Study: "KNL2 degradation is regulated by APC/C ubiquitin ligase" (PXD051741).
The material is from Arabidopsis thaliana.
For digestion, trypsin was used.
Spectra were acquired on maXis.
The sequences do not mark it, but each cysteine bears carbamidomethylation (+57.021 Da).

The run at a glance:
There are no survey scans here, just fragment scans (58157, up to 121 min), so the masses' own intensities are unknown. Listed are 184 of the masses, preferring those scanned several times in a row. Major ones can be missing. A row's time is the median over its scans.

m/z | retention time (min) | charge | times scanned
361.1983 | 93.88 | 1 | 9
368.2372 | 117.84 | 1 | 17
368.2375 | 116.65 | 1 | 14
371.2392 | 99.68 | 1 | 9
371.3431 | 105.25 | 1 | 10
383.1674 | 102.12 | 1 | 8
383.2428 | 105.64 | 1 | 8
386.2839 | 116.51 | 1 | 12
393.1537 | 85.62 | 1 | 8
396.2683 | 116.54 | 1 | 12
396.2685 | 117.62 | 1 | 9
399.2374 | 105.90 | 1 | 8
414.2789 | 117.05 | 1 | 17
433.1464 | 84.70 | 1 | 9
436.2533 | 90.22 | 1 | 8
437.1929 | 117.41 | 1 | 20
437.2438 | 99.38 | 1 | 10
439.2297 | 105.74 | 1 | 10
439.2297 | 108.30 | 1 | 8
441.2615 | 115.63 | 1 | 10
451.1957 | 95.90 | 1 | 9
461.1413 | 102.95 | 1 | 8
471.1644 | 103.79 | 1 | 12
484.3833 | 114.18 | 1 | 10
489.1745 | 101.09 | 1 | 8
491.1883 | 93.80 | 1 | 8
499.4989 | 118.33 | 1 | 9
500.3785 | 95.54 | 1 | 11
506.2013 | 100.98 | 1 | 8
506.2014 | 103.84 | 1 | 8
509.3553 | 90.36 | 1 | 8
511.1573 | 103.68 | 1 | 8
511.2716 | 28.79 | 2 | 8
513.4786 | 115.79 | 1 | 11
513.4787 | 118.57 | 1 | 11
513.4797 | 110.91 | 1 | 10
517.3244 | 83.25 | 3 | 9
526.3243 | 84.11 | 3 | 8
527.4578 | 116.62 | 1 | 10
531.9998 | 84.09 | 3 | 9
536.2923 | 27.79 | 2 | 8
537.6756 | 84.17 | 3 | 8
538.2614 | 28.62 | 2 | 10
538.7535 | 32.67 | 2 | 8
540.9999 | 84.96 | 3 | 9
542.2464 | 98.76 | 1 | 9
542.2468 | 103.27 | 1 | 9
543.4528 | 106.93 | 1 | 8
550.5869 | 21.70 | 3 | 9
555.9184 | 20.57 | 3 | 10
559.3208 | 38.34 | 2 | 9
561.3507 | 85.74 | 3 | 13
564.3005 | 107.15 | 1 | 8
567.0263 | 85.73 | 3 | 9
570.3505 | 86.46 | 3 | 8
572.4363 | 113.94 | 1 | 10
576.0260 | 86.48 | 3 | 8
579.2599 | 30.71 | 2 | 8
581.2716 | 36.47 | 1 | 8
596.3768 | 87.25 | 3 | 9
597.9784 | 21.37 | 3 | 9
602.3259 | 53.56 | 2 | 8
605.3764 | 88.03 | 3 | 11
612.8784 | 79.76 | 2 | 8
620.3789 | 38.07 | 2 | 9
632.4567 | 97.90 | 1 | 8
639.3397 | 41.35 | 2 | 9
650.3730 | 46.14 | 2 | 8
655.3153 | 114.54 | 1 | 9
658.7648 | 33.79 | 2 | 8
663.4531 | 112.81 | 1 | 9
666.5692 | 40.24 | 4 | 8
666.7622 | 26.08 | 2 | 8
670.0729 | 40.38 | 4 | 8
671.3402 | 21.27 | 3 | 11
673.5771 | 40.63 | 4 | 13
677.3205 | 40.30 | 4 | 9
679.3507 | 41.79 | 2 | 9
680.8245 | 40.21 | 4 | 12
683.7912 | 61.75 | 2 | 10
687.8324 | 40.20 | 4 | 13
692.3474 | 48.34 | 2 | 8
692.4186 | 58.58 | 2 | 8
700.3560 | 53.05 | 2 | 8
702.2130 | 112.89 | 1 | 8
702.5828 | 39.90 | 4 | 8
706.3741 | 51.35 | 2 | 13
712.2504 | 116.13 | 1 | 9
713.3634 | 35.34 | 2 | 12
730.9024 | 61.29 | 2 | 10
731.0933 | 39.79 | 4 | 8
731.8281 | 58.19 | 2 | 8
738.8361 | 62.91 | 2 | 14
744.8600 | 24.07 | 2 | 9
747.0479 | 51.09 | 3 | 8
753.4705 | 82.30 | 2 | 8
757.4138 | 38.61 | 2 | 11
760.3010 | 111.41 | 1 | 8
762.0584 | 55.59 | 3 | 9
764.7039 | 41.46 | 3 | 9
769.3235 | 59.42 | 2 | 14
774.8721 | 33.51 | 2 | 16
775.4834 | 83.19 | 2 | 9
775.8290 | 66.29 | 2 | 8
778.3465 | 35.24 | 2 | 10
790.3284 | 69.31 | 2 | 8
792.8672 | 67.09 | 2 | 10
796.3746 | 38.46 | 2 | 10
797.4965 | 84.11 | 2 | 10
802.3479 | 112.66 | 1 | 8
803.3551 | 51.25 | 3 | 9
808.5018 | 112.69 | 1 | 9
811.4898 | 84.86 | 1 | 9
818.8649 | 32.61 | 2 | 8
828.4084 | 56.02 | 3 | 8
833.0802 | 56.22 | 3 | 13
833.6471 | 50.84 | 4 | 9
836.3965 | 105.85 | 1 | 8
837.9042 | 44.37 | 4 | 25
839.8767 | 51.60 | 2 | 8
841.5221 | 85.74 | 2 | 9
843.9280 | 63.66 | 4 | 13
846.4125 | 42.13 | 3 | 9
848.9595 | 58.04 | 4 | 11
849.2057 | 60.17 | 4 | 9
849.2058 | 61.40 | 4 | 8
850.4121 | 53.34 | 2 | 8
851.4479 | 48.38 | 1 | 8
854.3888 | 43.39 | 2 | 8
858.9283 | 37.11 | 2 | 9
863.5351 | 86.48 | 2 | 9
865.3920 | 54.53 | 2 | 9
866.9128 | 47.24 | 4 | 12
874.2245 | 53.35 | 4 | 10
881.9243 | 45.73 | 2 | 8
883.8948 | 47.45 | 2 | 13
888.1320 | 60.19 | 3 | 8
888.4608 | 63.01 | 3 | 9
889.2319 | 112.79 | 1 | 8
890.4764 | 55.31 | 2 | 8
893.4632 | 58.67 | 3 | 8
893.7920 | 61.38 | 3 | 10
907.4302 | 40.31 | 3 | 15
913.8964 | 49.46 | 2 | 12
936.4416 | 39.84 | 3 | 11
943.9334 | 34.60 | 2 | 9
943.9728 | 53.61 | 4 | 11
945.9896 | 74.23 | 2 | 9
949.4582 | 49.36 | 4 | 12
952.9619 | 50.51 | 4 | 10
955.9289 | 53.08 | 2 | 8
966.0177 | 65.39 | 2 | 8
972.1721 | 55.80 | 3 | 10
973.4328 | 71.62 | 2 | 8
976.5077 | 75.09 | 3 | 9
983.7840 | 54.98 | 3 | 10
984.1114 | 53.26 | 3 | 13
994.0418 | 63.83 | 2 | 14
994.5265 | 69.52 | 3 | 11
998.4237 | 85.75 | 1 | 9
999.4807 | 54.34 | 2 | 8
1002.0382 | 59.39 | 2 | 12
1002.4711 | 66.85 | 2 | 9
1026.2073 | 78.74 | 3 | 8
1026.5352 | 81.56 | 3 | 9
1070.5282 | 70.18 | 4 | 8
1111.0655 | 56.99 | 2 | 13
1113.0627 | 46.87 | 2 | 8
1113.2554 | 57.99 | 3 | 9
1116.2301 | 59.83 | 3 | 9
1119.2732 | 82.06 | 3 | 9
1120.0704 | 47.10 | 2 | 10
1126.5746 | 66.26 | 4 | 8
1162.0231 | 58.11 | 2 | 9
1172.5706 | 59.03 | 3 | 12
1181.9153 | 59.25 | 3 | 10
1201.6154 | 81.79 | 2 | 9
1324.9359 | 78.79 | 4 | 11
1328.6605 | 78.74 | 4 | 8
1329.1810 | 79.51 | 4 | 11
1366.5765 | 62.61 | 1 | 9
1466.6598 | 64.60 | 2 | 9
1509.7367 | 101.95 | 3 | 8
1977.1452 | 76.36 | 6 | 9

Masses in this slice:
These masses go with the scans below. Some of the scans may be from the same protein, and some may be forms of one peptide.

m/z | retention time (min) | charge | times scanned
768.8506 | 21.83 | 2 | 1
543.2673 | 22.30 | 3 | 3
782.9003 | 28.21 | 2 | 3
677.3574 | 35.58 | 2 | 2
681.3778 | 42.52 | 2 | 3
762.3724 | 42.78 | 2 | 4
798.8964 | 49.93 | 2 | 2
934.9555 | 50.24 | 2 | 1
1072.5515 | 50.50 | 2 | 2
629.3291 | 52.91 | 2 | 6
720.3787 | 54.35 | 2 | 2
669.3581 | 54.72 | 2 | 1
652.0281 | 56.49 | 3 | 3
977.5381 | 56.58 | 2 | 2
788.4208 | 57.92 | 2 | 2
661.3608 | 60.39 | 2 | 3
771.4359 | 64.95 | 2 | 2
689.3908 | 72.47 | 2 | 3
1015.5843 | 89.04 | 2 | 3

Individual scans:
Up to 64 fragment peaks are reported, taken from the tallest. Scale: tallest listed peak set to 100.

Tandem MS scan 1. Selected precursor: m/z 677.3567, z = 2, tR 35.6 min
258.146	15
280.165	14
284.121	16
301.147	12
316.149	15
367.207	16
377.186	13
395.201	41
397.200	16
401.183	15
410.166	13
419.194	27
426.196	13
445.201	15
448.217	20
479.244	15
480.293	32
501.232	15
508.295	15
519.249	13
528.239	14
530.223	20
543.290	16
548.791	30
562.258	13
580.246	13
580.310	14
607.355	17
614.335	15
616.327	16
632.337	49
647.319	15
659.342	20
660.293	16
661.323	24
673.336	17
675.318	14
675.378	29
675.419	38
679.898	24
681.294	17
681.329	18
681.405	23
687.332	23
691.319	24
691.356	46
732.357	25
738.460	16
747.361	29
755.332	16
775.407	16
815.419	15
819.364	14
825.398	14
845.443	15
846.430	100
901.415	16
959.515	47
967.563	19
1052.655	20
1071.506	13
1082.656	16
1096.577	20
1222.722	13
Annotation: y4 at 448.22 | y5 at 519.25 | y6 at 632.34 | y7 at 747.36 | y8 at 846.43 | y9 at 959.52 | y10 at 1096.58 | y10²⁺ at 548.79 | b3 at 258.15 | b4 at 395.20 | b5 at 508.30 | b6 at 607.36 | y6-H2O at 614.34 | b4-H2O at 377.19 | a4 at 367.21 | a5 at 480.29
Best hit: GSLHLVDLAGSER
Reliability: high, 99%

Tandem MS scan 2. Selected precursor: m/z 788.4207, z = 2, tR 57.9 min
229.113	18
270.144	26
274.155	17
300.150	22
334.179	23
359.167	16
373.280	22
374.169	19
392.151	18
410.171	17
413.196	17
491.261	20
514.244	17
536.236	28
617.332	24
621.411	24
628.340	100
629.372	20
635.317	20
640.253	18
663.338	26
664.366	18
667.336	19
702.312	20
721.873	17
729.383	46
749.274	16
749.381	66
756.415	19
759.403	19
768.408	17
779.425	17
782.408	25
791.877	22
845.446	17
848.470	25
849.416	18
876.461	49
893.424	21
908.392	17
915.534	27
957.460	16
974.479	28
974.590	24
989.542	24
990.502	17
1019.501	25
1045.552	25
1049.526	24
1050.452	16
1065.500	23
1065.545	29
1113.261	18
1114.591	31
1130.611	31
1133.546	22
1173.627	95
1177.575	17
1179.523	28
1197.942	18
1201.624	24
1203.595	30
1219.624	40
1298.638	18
Annotation: y5 at 628.34 | y6 at 729.38 | y7 at 876.46 | y8 at 989.54 | y10 at 1219.62 | b10 at 1045.55 | y10-H2O at 1201.62 | parent-H2O²⁺ at 779.43
Best hit: GVSLTELFTPEQVR
Reliability: fairly high, 90%

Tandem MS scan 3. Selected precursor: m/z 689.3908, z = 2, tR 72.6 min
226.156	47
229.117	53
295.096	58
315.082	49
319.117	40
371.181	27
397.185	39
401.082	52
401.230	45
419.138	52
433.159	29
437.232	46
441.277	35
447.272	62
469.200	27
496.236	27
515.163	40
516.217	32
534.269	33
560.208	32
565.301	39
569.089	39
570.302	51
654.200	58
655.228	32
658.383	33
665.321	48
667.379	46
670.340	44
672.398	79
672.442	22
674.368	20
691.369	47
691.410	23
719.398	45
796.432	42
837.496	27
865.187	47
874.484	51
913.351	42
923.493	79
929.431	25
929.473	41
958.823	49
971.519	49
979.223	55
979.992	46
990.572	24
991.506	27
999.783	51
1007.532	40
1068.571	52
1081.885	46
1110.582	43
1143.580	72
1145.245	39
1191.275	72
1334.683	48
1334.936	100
Annotation: y6 at 719.40 | y8 at 923.49 | b2 at 229.12 | b8 at 874.48 | y2-H2O at 226.16
Best hit: DLLLGFNTFLPK
Reliability: low, 50%

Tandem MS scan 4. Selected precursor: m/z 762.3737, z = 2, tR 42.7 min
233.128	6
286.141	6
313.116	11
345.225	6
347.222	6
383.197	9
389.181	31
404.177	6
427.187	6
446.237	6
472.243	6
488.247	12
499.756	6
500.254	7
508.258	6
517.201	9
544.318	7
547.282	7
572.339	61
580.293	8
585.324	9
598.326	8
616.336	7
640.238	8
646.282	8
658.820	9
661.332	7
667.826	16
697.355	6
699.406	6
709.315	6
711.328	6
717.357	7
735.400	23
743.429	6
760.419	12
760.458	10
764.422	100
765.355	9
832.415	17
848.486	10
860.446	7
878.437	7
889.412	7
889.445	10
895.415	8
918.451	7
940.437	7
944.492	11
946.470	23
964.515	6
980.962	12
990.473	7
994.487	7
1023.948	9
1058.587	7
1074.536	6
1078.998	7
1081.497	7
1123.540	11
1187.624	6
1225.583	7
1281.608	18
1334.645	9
Annotation: y3 at 347.22 | y5 at 572.34 | y6 at 735.40 | y7 at 848.49 | y9 at 1123.54 | y11 at 1281.61 | YPQ internal at 389.18
Best hit: ELGTCDLYPQSLK
Reliability: high, 99%

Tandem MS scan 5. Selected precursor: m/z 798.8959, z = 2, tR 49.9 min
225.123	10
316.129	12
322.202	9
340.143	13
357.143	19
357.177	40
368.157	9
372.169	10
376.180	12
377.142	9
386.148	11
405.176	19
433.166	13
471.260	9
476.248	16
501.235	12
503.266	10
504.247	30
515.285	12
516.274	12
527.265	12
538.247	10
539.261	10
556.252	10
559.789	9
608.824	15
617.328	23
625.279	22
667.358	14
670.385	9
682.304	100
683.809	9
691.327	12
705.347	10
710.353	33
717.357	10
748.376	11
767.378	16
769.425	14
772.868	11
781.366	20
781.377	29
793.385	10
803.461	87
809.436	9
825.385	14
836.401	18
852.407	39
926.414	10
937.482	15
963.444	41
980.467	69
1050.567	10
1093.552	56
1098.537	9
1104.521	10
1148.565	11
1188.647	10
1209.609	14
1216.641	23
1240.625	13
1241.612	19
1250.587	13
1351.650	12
Annotation: y4 at 538.25 | y5 at 625.28 | y6 at 682.30 | y7 at 781.38 | y8 at 852.41 | y9 at 980.47 | y10 at 1093.55 | y11 at 1240.63 | b3 at 357.18 | b4 at 504.25 | b5 at 617.33 | y9-NH3 at 963.44 | y12-NH3 at 1351.65 | a4 at 476.25 | EQF internal at 405.18
Best hit: VEQFIQAVGSFEDK
Reliability: high, 99%

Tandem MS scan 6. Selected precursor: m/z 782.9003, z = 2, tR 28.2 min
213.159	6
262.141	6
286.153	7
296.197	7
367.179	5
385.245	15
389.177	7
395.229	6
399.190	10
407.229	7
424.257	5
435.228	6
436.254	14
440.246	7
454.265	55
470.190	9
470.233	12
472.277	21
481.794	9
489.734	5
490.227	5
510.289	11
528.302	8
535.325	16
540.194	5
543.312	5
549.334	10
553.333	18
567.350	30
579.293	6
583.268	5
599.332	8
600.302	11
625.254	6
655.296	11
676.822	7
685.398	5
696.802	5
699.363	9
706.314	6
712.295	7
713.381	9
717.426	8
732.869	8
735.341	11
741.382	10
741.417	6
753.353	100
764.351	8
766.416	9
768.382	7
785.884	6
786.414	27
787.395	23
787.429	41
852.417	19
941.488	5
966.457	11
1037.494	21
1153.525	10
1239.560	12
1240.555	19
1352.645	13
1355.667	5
Annotation: y4 at 470.23 | y7 at 753.35 | y8 at 852.42 | y9 at 966.46 | y10 at 1037.49 | y12 at 1239.56 | y13 at 1352.65 | y13²⁺ at 676.82 | b2 at 213.16 | b5 at 528.30 | b6 at 599.33 | b7 at 713.38 | y7-H2O at 735.34 | b5-H2O at 510.29 | PGEGE internal at 470.19
Best hit: VILSDANVPGEGEHK
Reliability: high, 99%

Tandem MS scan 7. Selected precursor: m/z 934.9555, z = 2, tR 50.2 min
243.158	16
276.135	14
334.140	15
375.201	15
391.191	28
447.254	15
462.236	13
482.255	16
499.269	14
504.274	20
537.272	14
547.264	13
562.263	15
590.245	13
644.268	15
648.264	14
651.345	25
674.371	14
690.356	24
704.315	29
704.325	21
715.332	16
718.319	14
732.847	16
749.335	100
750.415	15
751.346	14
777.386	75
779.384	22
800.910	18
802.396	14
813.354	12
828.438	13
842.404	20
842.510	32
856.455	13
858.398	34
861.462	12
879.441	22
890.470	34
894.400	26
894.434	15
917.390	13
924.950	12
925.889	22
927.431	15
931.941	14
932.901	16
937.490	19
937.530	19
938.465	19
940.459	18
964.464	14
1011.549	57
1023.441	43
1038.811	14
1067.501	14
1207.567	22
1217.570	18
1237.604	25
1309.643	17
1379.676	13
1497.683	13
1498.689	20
Annotation: y3 at 391.19 | y4 at 504.27 | y5 at 651.35 | y6 at 750.42 | y7 at 879.44 | y10 at 1237.60 | y12 at 1379.68 | y12²⁺ at 690.36 | y7-H2O at 861.46 | b7-H2O at 715.33
Best hit: VFDQAATQEEVFLDTR
Reliability: medium, 75%

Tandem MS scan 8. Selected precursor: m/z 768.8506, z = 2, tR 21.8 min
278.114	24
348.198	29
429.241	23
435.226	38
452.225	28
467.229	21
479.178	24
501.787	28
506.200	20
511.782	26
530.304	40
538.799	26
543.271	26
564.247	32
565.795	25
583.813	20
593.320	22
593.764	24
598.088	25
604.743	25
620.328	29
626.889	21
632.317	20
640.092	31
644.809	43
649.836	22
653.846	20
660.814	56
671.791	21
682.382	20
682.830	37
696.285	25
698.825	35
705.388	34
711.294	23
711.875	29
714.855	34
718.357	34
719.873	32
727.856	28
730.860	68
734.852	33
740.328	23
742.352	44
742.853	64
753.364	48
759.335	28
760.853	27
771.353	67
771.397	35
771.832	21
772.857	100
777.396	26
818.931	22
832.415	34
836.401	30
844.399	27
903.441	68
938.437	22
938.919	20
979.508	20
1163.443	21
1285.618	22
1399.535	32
Annotation: nothing assigned
Best hit: unassigned

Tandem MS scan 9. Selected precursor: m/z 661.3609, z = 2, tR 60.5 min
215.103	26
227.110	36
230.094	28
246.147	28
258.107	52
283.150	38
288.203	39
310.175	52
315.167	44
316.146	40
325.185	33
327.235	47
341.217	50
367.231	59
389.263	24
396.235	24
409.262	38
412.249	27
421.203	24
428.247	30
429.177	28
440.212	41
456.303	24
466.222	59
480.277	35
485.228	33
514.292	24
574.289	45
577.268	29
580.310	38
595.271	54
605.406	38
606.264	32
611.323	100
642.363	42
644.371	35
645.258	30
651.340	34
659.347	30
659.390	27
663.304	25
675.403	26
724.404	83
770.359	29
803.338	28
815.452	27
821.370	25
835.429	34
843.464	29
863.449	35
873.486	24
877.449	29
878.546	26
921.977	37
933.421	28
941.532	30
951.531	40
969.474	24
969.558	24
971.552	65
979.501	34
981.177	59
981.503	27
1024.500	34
Annotation: y2 at 310.18 | y4 at 480.28 | y5 at 611.32 | y6 at 724.40 | y8 at 951.53 | b3 at 258.11 | b6-H2O at 580.31
Best hit: EGAINLLMAVYK
Reliability: high, 99%

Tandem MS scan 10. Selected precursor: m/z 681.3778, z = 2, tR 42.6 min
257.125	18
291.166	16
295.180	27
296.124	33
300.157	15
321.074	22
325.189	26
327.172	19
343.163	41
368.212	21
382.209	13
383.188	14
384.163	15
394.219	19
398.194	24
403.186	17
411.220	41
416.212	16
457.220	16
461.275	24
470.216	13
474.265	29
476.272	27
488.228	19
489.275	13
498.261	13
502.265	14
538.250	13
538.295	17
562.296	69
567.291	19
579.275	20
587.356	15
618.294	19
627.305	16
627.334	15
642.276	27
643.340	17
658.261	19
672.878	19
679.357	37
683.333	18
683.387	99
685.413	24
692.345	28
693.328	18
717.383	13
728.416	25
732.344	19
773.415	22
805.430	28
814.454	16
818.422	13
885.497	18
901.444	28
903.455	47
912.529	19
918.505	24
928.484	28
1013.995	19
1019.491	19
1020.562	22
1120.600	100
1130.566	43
Annotation: y4 at 476.27 | y6 at 692.35 | y7 at 805.43 | y8 at 918.51 | y10 at 1120.60 | y7-H2O²⁺ at 394.22 | b3-H2O at 325.19 | parent-NH3²⁺ at 672.88
Best hit: QITTIIESTDLK
Reliability: fairly high, 90%

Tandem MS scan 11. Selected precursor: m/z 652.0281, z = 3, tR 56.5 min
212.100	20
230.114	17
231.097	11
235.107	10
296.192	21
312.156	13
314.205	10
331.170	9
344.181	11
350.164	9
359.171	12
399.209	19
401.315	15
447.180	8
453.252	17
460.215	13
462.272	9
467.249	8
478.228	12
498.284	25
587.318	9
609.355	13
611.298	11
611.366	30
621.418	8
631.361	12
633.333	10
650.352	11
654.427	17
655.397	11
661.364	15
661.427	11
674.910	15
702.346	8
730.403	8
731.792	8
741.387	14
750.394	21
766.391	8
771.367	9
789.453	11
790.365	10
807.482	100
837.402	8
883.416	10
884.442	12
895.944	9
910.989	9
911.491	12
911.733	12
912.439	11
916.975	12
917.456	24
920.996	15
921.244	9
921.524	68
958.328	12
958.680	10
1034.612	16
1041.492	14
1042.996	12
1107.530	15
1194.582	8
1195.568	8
Annotation: y3 at 399.21 | y4 at 498.28 | y5 at 611.37 | y7 at 807.48 | y8 at 921.52 | y9 at 1034.61 | y14²⁺ at 789.45 | b3 at 230.11 | b5 at 478.23 | y11-NH3²⁺ at 609.36 | b3-H2O at 212.10 | b4-H2O at 359.17 | b5-H2O at 460.22 | b7-H2O at 702.35 | ISL internal at 314.21 | TEI internal at 344.18
Best hit: AASFTEISLLNPVLVHSR
Reliability: high, 99%

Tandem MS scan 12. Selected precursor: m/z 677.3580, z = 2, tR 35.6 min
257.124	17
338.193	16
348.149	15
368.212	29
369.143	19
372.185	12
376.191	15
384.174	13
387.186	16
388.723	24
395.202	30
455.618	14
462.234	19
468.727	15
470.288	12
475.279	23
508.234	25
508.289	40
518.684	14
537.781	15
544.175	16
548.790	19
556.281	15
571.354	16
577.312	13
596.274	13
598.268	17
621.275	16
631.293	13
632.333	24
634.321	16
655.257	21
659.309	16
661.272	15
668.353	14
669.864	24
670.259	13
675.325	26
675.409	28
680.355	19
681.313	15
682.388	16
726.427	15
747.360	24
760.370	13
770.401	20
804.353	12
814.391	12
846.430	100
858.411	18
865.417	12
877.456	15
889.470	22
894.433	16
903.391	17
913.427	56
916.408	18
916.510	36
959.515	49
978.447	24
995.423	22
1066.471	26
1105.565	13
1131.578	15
The same precursor as scan 1 and at about the same time. Shared peaks include that scan's b4, b5, y6, y7, y8, y9 and y10²⁺.
Annotation: y6 at 632.33 | y7 at 747.36 | y8 at 846.43 | y9 at 959.52 | y10²⁺ at 548.79 | b4 at 395.20 | b5 at 508.29 | parent-H2O²⁺ at 668.35
Best hit: GSLHLVDLAGSER
Reliability: fairly high, 90%

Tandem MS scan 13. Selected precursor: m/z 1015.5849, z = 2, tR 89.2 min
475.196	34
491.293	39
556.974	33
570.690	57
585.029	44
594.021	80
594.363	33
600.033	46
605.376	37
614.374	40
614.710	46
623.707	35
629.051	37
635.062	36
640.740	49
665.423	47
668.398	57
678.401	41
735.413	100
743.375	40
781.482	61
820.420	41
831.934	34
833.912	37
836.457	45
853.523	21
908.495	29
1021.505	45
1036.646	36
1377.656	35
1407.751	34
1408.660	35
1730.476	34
Annotation: nothing assigned
Best hit: no peptide assigned

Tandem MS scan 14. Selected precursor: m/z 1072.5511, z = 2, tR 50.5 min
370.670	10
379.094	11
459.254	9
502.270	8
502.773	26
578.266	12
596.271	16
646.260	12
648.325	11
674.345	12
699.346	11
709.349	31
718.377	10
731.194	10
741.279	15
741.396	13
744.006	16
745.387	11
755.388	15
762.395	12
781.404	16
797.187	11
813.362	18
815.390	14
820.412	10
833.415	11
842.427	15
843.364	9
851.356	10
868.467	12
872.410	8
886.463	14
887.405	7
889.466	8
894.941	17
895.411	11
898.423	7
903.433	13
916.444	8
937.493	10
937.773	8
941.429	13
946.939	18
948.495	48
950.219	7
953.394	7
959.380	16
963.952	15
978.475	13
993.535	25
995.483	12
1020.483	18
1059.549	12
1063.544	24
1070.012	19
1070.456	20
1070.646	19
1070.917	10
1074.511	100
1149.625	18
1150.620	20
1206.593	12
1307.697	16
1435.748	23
Annotation: y8 at 993.54 | y10 at 1149.63 | y12 at 1307.70 | y13 at 1435.75 | y13²⁺ at 718.38 | y17²⁺ at 948.50 | b5 at 596.27 | b6 at 709.35 | b9 at 995.48 | b5-H2O at 578.27 | parent-H2O²⁺ at 1063.54 | y10+i at 1150.62
Best hit: FTPSYIQSAGVNVQQIYTK
Reliability: fairly high, 90%

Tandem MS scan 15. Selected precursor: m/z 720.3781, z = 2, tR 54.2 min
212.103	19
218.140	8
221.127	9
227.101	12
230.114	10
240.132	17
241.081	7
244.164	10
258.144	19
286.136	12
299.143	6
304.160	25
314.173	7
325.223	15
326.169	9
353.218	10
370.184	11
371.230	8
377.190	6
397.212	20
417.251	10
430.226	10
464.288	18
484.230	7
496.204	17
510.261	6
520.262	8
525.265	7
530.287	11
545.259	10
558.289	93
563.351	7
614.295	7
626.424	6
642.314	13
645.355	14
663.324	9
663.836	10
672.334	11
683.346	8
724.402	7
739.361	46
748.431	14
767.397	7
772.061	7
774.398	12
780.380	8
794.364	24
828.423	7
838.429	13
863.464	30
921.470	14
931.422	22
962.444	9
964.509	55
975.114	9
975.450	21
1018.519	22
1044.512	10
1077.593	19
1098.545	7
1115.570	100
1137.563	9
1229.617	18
Annotation: y2 at 304.16 | y5 at 645.36 | y6 at 774.40 | y7 at 921.47 | y8 at 1018.52 | y9 at 1115.57 | y9²⁺ at 558.29 | y10 at 1229.62 | y11²⁺ at 663.84 | y9-NH3 at 1098.55
Best hit: IPNPPFEIDLER
Reliability: high, 99%

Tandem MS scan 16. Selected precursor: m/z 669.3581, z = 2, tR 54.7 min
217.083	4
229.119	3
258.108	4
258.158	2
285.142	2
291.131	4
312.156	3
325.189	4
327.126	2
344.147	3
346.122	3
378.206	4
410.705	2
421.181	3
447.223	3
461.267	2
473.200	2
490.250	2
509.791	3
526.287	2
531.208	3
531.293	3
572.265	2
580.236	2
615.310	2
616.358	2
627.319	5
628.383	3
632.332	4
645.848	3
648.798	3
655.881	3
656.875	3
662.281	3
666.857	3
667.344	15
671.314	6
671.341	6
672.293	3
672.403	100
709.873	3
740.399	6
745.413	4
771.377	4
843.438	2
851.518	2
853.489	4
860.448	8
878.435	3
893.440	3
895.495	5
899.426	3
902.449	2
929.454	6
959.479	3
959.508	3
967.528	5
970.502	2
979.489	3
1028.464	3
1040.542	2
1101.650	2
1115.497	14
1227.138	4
Against scan 9, the neutral mass is about 15.99 Da heavier. Recurring here: that scan's b3. Moved by the same mass: that scan's y5 to 627.32, y6 to 740.40, y8 to 967.53.
Annotation: y5 at 627.32 | y6 at 740.40 | y7 at 853.49 | y8 at 967.53 | b3 at 258.11
Best hit: EGAINLLM[Oxidation]AVYK
Reliability: fairly high, 90%

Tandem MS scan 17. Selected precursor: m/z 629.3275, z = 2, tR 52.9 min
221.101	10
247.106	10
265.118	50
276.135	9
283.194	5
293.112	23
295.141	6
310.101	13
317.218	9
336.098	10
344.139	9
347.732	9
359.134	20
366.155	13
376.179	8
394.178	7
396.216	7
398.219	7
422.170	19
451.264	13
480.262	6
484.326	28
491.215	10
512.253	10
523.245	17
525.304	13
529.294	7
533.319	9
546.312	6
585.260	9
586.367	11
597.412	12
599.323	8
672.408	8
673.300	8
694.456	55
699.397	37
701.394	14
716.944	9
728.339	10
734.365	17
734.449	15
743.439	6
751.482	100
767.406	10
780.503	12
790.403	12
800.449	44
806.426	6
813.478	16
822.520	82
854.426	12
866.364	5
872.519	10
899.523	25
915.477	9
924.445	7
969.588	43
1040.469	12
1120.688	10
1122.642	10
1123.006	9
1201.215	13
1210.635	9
Annotation: y3 at 317.22 | y7 at 699.40 | y8 at 800.45 | y9 at 899.52 | b3 at 359.13
Best hit: DGWVTPDGLGLK
Reliability: fairly high, 90%

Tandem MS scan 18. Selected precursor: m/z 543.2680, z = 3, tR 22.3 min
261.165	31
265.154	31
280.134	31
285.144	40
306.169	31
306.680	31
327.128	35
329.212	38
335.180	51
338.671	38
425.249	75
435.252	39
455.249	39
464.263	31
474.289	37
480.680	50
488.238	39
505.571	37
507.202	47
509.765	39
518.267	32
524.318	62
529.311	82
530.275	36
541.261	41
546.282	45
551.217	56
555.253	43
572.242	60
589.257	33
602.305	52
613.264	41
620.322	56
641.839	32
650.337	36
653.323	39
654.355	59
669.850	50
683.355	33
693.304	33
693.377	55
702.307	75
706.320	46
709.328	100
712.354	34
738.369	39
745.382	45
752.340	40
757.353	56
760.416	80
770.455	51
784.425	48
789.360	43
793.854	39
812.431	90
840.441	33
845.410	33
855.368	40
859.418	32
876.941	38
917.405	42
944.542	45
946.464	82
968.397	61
Annotation: y4 at 529.31 | y4²⁺ at 265.15 | y6 at 745.38 | y7 at 859.42 | y8 at 946.46 | y9²⁺ at 530.28 | y12²⁺ at 709.33 | y13³⁺ at 505.57 | b7-NH3 at 752.34
Best hit: LPDNEISNTDREPK
Reliability: fairly high, 90%

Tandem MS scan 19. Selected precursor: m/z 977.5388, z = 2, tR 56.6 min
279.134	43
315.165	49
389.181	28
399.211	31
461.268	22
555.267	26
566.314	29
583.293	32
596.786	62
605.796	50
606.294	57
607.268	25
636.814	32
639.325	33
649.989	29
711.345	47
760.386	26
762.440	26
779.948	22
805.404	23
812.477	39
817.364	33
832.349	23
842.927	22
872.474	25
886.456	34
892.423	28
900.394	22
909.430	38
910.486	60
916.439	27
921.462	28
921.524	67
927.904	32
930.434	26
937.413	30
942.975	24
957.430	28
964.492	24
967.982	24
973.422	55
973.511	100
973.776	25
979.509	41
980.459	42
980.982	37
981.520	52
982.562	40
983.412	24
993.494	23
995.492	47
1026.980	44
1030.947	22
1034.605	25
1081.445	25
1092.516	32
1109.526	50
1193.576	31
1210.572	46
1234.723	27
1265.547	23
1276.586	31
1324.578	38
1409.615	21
Same neutral mass as scan 11, in a different charge state and at about the same time. The peaks in common include scan 11's y3, y8 and y9.
Annotation: y3 at 399.21 | y8 at 921.52 | y9 at 1034.61 | y11 at 1234.72 | b6 at 607.27
Best hit: AASFTEISLLNPVLVHSR
Reliability: fairly high, 90%

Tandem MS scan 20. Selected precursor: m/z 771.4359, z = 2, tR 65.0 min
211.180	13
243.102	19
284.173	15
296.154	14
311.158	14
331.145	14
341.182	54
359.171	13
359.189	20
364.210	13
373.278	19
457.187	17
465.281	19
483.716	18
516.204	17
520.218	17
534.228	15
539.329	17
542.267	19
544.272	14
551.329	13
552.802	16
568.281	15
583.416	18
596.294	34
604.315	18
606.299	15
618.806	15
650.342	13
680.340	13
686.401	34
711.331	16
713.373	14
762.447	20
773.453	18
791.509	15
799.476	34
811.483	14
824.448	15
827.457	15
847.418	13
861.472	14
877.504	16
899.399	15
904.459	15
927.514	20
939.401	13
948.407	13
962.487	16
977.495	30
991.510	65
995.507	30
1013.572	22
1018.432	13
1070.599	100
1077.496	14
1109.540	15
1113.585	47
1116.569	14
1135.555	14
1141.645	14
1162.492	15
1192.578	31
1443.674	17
Annotation: y2 at 284.17 | y5 at 539.33 | y6 at 686.40 | y7 at 799.48 | y9 at 1013.57 | y10 at 1070.60 | b4 at 359.19 | b4-H2O at 341.18 | parent-H2O²⁺ at 762.45
Best hit: SLSALGDVIFALAHK
Reliability: high, 99%

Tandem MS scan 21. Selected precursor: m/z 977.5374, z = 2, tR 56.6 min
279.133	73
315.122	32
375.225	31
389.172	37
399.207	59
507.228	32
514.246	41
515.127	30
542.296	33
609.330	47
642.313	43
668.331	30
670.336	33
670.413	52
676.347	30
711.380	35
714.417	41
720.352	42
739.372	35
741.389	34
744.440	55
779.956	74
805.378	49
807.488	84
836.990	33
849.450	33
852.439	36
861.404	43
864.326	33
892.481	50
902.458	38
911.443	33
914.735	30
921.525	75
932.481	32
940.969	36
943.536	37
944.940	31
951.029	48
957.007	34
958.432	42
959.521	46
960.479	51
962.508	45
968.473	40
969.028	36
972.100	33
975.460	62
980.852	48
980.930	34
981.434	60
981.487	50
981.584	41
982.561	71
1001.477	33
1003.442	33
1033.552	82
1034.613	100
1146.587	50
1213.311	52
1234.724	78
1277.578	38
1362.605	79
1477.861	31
The same neutral mass as scan 11, in a different charge state and at about the same time. Shared peaks include scan 11's y3, y7, y8 and y9.
Annotation: y3 at 399.21 | y7 at 807.49 | y8 at 921.53 | y9 at 1034.61 | y11 at 1234.72 | b7 at 720.35 | b10 at 1033.55 | b9-H2O at 902.46 | parent-NH3²⁺ at 969.03
Best hit: AASFTEISLLNPVLVHSR
Reliability: fairly high, 90%

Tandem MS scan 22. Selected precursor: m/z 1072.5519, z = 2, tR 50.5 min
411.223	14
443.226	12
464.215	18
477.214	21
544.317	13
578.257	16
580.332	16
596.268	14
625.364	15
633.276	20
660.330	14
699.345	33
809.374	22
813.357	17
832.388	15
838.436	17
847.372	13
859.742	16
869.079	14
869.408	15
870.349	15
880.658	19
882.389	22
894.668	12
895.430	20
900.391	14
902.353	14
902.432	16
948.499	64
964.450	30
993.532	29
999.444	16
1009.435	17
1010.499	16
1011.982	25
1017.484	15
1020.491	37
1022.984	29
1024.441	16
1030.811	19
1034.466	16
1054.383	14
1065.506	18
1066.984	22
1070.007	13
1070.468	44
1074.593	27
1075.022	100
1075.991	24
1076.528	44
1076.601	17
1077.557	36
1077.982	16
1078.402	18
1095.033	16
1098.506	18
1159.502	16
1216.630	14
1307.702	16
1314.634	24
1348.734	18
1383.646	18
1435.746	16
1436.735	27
The same precursor as scan 14 and at about the same time. The peaks in common include that scan's b5, y8, y12, y13 and y17²⁺.
Annotation: y3 at 411.22 | y8 at 993.53 | y12 at 1307.70 | y13 at 1435.75 | y17²⁺ at 948.50 | b5 at 596.27 | y9-H2O at 1074.59 | b5-H2O at 578.26
Best hit: FTPSYIQSAGVNVQQIYTK
Reliability: fairly high, 90%

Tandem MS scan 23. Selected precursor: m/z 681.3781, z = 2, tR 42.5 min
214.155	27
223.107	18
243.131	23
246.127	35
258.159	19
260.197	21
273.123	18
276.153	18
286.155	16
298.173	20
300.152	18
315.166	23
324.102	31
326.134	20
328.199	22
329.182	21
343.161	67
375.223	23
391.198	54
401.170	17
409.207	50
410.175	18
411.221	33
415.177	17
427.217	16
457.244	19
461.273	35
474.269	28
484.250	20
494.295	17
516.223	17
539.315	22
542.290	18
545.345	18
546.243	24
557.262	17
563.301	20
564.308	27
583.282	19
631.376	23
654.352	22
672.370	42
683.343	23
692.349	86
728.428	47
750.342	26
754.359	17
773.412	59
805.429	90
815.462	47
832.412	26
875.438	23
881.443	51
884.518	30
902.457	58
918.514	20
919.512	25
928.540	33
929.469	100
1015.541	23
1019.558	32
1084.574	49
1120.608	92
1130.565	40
Same precursor as scan 10 and at about the same time. The peaks in common include scan 10's y6, y7, y8 and y10.
Annotation: y2 at 260.20 | y3 at 375.22 | y5 at 563.30 | y6 at 692.35 | y7 at 805.43 | y8 at 918.51 | y9 at 1019.56 | y10 at 1120.61 | b4-NH3 at 427.22 | b5-H2O at 539.32 | a2 at 214.16 | parent-H2O²⁺ at 672.37
Best hit: QITTIIESTDLK
Reliability: high, 99%

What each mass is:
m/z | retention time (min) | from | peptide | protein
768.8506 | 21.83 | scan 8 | unknown | -
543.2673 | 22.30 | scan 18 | LPDNEISNTDREPK | SNL5
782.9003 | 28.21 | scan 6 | VILSDANVPGEGEHK | XRN3 (or a close relative)
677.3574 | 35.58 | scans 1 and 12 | GSLHLVDLAGSER | KIN14J (or a close relative)
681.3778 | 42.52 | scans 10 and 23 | QITTIIESTDLK | PHYE
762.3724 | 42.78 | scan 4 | ELGTCDLYPQSLK | At1g52360 (or a close relative)
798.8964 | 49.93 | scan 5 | VEQFIQAVGSFEDK | XRN3
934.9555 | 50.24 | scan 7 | VFDQAATQEEVFLDTR (uncertain) | KIN14J, if the peptide is right
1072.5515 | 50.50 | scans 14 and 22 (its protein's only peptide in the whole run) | FTPSYIQSAGVNVQQIYTK | Sugar phosphate transporter domain-containing protein (A0A5S9Y851) (rests on one peptide)
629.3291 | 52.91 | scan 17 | DGWVTPDGLGLK | PHYE
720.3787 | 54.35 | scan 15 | IPNPPFEIDLER | XRN3
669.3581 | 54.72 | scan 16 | EGAINLLM[Oxidation]AVYK | XRN3
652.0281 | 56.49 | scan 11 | AASFTEISLLNPVLVHSR | PHYE
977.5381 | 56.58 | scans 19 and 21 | AASFTEISLLNPVLVHSR | PHYE
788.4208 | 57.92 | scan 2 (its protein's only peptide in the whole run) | GVSLTELFTPEQVR | HAC12 (or a close relative) (rests on one peptide)
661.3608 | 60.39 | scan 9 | EGAINLLMAVYK | XRN3
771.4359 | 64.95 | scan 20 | SLSALGDVIFALAHK | KIN14J (or a close relative)
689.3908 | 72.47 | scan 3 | DLLLGFNTFLPK (uncertain) | SNL5 (or a close relative), if the peptide is right
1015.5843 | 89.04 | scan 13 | unknown | -

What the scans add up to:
- Scans 1, 12 and 20: 2 peptides of Kinesin-like protein KIN-14J (KIN14J, B3H6Z8). These scans cover residues 700-712 and 732-746 of its 1071 residues. Each could also come from a close relative. Scan 7 may belong here too.
- Scans 5, 6, 9, 15 and 16: 4 peptides of 5'-3' exoribonuclease 3 (XRN3, Q9FQ03). These scans cover residues 193-207, 320-331, 358-369 and 390-403 of its 1020 residues. 1 of the peptides could also come from a close relative.
- Scans 10, 11, 17, 19, 21 and 23: 3 peptides of Phytochrome E (PHYE, P42498). These scans cover residues 143-160, 918-929 and 1053-1064 of its 1112 residues.